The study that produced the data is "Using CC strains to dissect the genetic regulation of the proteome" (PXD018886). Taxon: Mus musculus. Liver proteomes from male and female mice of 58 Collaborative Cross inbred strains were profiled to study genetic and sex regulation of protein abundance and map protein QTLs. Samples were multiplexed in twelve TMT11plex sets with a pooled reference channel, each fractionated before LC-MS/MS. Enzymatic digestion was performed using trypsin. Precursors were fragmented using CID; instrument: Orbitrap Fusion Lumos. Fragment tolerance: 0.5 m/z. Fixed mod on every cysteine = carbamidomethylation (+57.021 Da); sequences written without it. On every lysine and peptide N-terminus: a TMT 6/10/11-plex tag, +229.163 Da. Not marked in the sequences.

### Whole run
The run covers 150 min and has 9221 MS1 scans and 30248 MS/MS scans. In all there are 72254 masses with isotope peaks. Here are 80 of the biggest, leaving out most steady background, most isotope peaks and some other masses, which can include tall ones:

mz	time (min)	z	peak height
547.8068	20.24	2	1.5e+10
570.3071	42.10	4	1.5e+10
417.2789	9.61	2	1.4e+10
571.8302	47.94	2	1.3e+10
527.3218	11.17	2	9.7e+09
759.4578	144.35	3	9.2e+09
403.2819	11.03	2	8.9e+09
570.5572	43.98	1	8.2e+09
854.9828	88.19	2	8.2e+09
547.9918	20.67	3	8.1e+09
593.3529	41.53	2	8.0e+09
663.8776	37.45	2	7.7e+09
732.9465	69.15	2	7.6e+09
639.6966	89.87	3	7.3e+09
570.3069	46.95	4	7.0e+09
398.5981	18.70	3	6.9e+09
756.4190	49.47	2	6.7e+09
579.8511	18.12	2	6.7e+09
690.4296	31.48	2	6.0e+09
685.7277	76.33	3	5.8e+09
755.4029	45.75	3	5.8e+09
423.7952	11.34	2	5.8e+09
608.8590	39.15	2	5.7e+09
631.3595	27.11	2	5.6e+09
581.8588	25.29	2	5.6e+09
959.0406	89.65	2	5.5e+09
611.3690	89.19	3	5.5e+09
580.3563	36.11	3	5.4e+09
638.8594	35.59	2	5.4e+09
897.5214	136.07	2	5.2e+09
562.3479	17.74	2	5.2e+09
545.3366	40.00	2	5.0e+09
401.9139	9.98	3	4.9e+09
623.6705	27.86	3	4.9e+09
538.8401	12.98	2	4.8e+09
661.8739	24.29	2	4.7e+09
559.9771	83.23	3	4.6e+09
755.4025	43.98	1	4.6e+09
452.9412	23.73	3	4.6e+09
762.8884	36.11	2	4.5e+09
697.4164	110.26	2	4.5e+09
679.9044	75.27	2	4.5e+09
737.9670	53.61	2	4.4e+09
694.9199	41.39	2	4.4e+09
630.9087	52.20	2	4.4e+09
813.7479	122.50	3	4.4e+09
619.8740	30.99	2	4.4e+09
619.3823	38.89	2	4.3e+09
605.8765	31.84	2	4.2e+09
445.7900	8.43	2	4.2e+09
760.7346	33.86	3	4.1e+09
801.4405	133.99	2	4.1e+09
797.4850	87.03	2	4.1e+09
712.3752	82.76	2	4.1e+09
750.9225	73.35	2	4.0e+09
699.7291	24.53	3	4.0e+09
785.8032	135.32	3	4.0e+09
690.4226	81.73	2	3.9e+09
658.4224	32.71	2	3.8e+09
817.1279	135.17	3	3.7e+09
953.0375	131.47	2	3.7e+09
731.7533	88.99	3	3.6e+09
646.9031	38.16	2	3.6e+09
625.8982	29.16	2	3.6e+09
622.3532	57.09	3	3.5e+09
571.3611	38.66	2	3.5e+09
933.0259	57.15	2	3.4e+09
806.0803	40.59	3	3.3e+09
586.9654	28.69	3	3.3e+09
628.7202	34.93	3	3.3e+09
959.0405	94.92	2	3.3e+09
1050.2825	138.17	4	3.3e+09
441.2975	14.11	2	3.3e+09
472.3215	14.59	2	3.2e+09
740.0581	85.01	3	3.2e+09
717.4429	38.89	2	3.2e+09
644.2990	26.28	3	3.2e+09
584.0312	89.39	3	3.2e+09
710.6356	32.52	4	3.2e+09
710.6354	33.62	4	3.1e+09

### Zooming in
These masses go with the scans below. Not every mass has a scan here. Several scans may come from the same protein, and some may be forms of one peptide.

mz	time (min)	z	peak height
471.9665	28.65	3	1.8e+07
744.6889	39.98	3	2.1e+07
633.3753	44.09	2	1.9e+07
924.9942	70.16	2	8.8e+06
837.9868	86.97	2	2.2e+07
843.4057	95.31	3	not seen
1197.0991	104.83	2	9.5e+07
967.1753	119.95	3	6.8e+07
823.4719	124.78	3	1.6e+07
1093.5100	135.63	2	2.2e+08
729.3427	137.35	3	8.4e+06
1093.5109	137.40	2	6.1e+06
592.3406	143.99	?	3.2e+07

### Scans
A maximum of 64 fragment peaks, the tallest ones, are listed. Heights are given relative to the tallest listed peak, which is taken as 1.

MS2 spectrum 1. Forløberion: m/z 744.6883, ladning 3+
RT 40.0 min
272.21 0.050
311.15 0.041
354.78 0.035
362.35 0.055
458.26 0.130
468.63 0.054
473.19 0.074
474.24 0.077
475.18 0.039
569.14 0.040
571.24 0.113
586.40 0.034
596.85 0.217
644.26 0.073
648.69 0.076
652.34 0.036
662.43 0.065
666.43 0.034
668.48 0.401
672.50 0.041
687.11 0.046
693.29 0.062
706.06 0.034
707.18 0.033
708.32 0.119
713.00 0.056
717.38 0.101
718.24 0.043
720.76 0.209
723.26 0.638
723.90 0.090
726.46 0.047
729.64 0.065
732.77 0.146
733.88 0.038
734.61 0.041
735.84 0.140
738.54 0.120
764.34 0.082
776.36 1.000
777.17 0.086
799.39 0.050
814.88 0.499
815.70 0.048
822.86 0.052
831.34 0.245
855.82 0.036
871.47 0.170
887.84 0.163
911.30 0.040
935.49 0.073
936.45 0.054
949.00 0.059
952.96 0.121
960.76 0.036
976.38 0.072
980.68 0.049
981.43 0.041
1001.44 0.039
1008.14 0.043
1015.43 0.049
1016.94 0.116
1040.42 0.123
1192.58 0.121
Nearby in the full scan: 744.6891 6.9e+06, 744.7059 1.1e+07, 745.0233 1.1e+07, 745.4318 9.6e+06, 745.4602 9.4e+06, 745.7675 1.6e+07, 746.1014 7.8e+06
Leading candidate: NGEYAM(ox)EPNCLHIWPR
Estimated probability: 99%
Other candidates: n/a
Protein: Kynurenine 3-monooxygenase (Kmo, Q91WN4)
Matched peaks: 272.21 y2 | 458.26 y3 | 571.24 y4 | 708.32 y5 | 354.78 y5^2+ | 1192.58 y9 | 596.85 y9^2+ | 693.29 b4 | 764.34 b5 | 911.30 b6 | 1040.42 b7 | 831.34 b12^2+ | 887.84 b13^2+

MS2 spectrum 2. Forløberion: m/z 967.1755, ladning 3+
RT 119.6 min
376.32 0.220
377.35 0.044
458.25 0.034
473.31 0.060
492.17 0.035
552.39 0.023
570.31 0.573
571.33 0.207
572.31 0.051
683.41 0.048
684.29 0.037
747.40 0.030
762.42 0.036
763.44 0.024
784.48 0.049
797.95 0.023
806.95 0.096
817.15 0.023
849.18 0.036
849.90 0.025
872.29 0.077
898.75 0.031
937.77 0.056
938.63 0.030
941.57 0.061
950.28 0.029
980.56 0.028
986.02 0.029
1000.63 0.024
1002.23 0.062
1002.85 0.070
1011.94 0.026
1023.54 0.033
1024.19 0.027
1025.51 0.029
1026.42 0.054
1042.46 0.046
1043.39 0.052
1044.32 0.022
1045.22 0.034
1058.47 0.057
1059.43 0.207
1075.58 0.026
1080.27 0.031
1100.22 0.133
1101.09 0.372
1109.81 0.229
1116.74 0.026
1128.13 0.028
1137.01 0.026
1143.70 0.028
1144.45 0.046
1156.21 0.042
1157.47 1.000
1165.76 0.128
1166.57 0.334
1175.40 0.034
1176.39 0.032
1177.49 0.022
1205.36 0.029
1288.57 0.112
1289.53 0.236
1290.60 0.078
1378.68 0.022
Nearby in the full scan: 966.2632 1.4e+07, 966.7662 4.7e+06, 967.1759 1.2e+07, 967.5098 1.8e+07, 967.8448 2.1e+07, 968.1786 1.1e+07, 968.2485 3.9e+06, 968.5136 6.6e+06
Leading candidate: FDYTQQYIPHGYMELTIPPK
Estimated probability: 99%
Other candidates: n/a
Protein: Kynurenine 3-monooxygenase (Kmo, Q91WN4)
Matched peaks: 376.32 y1 | 473.31 y2 | 570.31 y3 | 683.41 y4 | 784.48 y5 | 492.17 b2 | 1175.40 b7 | 1288.57 b8 | 1058.47 b15^2+ | 1165.76 b17^2+ | 1100.22 b16-H2O^2+ | 1157.47 y8 or b7-H2O | 377.35 y1 iso1 | 571.33 y3 iso1 | 1176.39 b7 iso1

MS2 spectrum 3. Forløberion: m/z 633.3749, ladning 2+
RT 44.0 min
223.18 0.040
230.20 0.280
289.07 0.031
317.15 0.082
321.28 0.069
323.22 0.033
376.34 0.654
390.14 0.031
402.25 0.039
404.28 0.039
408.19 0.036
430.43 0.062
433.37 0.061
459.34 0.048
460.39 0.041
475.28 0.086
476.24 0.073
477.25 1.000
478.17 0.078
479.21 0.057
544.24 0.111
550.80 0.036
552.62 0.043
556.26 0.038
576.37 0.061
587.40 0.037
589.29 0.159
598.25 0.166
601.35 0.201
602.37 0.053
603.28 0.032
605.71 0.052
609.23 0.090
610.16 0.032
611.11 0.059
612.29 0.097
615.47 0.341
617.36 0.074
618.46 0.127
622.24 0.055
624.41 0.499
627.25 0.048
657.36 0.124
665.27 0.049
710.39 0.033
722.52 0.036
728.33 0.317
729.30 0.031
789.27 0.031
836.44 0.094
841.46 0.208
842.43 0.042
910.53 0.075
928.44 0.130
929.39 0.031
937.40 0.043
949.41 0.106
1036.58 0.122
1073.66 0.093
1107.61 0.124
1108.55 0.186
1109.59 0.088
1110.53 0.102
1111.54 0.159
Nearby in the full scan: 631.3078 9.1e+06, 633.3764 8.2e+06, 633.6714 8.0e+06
Leading candidate: SINLALSYR
Estimated probability: 99%
Other candidates: n/a
Protein: Kynurenine 3-monooxygenase (Kmo, Q91WN4)
Matched peaks: 609.23 y5 | 836.44 y7 | 949.41 y8 | 475.28 y8^2+ | 317.15 b1 | 544.24 b3 | 657.36 b4 | 728.33 b5 | 841.46 b6 | 928.44 b7 | 408.19 y3-NH3 | 710.39 b5-H2O | 910.53 b7-H2O | 289.07 a1 | 402.25 a2 | 624.41 p-H2O^2+ | 610.16 y5 iso1 | 729.30 b5 iso1 | 842.43 b6 iso1 | 929.39 b7 iso1

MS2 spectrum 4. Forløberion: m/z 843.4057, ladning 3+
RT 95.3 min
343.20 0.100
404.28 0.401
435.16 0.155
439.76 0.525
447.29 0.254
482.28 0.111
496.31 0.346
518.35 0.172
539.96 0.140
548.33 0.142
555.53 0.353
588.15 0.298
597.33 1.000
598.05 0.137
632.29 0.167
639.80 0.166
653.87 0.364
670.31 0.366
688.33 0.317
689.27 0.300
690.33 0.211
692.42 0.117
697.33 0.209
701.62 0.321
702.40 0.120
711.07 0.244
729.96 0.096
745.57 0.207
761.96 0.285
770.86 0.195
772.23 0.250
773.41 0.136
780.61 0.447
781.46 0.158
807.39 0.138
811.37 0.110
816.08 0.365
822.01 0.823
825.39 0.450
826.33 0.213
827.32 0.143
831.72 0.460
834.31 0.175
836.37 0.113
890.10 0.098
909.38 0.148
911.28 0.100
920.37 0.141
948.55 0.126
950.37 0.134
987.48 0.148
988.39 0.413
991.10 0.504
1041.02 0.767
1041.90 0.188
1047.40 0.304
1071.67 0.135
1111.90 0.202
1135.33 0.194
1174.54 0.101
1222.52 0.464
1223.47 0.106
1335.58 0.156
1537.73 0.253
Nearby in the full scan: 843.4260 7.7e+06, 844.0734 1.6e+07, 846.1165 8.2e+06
Leading candidate: IPDDHAISDLSM(ox)YNYIEMR
Estimated probability: 99%
Other candidates: n/a
Protein: Kynurenine 3-monooxygenase (Kmo, Q91WN4)
Matched peaks: 435.16 y3 | 548.33 y4 | 825.39 y6 | 988.39 y7 | 1135.33 y8 | 1222.52 y9 | 1335.58 y10 | 1537.73 y12 | 987.48 y16^2+ | 343.20 b1 | 555.53 b3 | 670.31 b4 | 807.39 b5 | 404.28 b5^2+ | 439.76 b6^2+ | 496.31 b7^2+ | 539.96 b8^2+ | 597.33 b9^2+ | 653.87 b10^2+ | 770.86 b12^2+ | 909.38 b14^2+ | 991.10 b15^2+ | 1047.40 b16^2+ | 1111.90 b17^2+ | 688.33 b11-H2O^2+ | 761.96 b12-H2O^2+ | 697.33 b11^2+ or y17^3+ | 826.33 y6 iso1 | 1223.47 y9 iso1

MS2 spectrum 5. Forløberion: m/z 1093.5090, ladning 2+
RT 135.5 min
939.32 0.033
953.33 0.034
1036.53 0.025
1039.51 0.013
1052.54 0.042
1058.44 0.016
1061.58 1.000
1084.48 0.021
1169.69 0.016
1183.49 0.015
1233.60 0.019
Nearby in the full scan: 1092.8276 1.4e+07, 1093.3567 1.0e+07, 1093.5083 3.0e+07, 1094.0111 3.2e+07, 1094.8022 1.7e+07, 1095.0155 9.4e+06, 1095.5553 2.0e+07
Leading candidate: SFTCTLFM(ox)PFEEFER
Estimated probability: 60%
Other candidates: n/a
Protein: Kynurenine 3-monooxygenase (Kmo, Q91WN4), if the peptide is right
Matched peaks: 953.33 y7 | 939.32 b6 | 1233.60 b8 | 1084.48 p-H2O^2+

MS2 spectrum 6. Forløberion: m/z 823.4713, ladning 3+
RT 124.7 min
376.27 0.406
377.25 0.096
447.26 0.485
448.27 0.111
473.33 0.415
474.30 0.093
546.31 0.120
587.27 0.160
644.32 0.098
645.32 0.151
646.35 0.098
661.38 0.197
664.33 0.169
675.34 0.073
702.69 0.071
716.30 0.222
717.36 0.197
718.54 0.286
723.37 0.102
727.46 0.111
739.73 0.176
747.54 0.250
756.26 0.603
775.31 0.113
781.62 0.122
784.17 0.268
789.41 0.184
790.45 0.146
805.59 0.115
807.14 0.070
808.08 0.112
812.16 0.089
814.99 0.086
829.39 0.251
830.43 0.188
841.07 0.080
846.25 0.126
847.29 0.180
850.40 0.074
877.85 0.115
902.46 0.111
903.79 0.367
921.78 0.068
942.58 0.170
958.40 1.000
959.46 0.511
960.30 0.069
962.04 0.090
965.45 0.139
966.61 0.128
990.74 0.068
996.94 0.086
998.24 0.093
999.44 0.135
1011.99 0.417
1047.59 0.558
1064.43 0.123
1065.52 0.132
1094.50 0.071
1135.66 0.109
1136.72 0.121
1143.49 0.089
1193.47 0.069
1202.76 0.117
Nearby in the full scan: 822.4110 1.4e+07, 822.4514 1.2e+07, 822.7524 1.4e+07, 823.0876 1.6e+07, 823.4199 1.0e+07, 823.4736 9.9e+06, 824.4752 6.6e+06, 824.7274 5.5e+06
Leading candidate: NTAEALEPSPTLILQDVAK
Estimated probability: 99%
Other candidates: n/a
Protein: Tumor-associated glycoprotein E4 (Pvr, Q60977)
Matched peaks: 376.27 y1 | 447.26 y2 | 546.31 y3 | 661.38 y4 | 789.41 y5 | 902.46 y6 | 664.33 y10^2+ | 756.26 y12^2+ | 645.32 b4 | 716.30 b5 | 829.39 b6 | 958.40 b7 | 727.46 b12^2+ | 784.17 b13^2+ | 962.04 b16^2+ | 1011.99 b17^2+ | 644.32 y4-NH3 | 718.54 b12-H2O^2+ | 377.25 y1 iso1 | 448.27 y2 iso1 | 959.46 b7 iso1

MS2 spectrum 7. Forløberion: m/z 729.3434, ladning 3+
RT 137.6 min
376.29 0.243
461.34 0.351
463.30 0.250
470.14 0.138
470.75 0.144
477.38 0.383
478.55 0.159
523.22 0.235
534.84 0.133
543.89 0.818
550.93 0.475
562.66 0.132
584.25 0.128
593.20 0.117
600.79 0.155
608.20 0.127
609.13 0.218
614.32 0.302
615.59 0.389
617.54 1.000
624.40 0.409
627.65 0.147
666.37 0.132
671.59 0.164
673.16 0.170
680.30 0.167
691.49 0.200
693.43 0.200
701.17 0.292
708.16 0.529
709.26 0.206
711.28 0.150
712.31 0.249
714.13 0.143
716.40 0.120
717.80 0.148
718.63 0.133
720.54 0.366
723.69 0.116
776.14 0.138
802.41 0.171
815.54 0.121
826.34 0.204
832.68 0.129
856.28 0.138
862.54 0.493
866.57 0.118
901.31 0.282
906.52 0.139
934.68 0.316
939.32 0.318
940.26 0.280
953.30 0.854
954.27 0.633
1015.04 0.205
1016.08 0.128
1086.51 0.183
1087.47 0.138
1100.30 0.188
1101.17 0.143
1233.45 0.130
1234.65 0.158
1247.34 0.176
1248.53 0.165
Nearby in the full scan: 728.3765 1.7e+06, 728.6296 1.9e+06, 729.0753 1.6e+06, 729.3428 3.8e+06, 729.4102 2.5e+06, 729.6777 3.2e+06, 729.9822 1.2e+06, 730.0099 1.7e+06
Leading candidate: SFTCTLFM(ox)PFEEFER
Estimated probability: 90%
Other candidates: n/a
Protein: Kynurenine 3-monooxygenase (Kmo, Q91WN4)
Matched peaks: 856.28 y6 | 953.30 y7 | 477.38 y7^2+ | 1100.30 y8 | 550.93 y8^2+ | 1247.34 y9 | 624.40 y9^2+ | 826.34 b5 | 939.32 b6 | 1086.51 b7 | 543.89 b7^2+ | 1233.45 b8 | 617.54 b8^2+ | 534.84 b7-H2O^2+ | 954.27 y7 iso1 | 1087.47 b7 iso1 | 1101.17 y8 iso1 | 1248.53 y9 iso1

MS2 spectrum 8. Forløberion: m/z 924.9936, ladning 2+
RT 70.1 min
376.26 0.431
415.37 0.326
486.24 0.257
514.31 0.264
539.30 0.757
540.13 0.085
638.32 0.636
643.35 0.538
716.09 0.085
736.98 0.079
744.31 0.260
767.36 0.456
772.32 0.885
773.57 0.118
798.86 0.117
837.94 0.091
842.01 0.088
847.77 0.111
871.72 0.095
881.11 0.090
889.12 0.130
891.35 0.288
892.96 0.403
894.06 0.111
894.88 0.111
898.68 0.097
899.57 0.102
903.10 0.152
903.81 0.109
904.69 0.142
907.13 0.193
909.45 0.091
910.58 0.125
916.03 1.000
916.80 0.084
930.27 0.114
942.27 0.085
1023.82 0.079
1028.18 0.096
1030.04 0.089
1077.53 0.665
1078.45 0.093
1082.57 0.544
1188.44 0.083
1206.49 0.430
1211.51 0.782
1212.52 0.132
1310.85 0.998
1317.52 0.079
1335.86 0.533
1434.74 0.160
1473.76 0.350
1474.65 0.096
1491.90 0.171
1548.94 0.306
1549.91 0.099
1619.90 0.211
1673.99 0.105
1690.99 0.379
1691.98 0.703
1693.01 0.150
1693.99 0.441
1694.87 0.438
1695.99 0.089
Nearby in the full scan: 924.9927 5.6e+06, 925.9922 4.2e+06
Leading candidate: ANVEEFYEVYK
Estimated probability: 99%
Other candidates: n/a
Protein: Nucleoside diphosphate kinase homolog 7 (Nme7, Q9QXL8)
Matched peaks: 376.26 y1 | 539.30 y2 | 638.32 y3 | 767.36 y4 | 930.27 y5 | 1077.53 y6 | 1206.49 y7 | 1335.86 y8 | 1434.74 y9 | 1548.94 y10 | 415.37 b2 | 514.31 b3 | 643.35 b4 | 772.32 b5 | 1082.57 b7 | 1211.51 b8 | 1310.85 b9 | 1473.76 b10 | 1317.52 y8-H2O | 486.24 a3 | 916.03 p-H2O^2+ | 540.13 y2 iso1 | 1078.45 y6 iso1 | 1212.52 b8 iso1 | 1474.65 b10 iso1 | 1549.91 y10 iso1

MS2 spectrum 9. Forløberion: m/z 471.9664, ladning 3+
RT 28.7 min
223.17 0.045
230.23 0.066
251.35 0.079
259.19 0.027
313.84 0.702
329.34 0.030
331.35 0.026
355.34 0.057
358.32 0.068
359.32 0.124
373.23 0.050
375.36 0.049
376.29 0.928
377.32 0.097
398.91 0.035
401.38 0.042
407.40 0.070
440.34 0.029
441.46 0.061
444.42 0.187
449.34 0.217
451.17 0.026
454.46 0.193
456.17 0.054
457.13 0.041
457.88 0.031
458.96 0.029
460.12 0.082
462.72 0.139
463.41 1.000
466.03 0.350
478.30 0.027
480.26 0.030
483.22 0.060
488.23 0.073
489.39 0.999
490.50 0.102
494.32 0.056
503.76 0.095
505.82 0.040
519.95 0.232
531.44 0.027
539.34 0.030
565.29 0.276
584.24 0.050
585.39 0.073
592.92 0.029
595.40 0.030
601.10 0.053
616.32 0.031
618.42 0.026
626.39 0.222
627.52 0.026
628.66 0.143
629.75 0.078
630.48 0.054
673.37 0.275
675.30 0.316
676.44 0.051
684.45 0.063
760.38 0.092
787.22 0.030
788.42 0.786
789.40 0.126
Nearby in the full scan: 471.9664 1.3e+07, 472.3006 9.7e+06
Leading candidate: TISSGIHLK
Estimated probability: 99%
Other candidates: n/a
Protein: Platelet factor 4 (Pf4, Q9Z126)
Matched peaks: 376.29 y1 | 489.39 y2 | 626.39 y3 | 313.84 y3^2+ | 398.91 y5^2+ | 444.42 b2 | 618.42 b4 | 675.30 b5 | 788.42 b6 | 463.41 b7^2+ | 519.95 b8^2+ | 359.32 y1-NH3 | 454.46 b7-H2O^2+ | 466.03 p-H2O^3+ | 377.32 y1 iso1 | 490.50 y2 iso1 | 627.52 y3 iso1 | 676.44 b5 iso1 | 789.40 b6 iso1

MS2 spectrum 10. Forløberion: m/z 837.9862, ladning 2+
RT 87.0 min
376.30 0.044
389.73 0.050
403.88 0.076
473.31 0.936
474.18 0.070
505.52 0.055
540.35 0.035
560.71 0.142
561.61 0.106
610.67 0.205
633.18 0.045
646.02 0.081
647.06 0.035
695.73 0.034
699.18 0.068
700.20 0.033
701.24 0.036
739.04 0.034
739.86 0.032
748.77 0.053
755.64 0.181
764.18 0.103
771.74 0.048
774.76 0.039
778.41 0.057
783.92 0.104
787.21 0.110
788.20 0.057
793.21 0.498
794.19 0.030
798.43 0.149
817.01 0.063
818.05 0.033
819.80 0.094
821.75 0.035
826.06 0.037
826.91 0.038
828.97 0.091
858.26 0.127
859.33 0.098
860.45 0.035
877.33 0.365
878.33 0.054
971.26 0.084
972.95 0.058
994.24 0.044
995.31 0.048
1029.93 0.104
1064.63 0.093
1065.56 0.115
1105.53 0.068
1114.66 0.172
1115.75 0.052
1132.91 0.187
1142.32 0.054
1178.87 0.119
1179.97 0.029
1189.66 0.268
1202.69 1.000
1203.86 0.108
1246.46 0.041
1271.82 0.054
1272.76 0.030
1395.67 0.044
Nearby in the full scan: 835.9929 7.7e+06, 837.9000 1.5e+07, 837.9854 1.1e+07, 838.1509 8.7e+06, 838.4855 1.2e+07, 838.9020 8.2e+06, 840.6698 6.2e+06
Leading candidate: QFQMIPLDPK
Estimated probability: 99%
Other candidates: n/a
Protein: Thrombospondin-1 (Thbs1, Q80YQ1)
Matched peaks: 376.30 y1 | 473.31 y2 | 701.24 y4 | 798.43 y5 | 633.18 b3 | 764.18 b4 | 877.33 b5 | 1202.69 b8 | 828.97 p-H2O^2+ | 474.18 y2 iso1 | 878.33 b5 iso1 | 1203.86 b8 iso1

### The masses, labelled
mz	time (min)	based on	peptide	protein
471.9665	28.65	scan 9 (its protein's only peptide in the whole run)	TISSGIHLK	Pf4 (rests on one peptide)
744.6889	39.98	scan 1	NGEYAM(ox)EPNCLHIWPR	Kmo
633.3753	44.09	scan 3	SINLALSYR	Kmo
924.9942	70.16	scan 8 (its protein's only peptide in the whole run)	ANVEEFYEVYK	Nme7 (rests on one peptide)
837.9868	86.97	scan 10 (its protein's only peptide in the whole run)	QFQMIPLDPK	Thbs1 (rests on one peptide)
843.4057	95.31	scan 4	IPDDHAISDLSM(ox)YNYIEMR	Kmo
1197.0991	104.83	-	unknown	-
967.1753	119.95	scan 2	FDYTQQYIPHGYMELTIPPK	Kmo
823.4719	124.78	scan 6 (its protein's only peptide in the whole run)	NTAEALEPSPTLILQDVAK	Pvr (rests on one peptide)
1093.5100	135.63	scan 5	SFTCTLFM(ox)PFEEFER (uncertain)	Kmo, if the peptide is right
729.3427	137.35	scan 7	SFTCTLFM(ox)PFEEFER	Kmo
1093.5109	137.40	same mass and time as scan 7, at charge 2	SFTCTLFM(ox)PFEEFER	Kmo
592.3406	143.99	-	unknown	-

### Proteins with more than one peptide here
- Scans 1, 2, 3, 4 and 7: 5 peptides of Kynurenine 3-monooxygenase (Kmo, Q91WN4). These scans cover residues 53-61, 183-218, 232-246 and 350-368 of its 479 residues. Scan 5 may belong here too.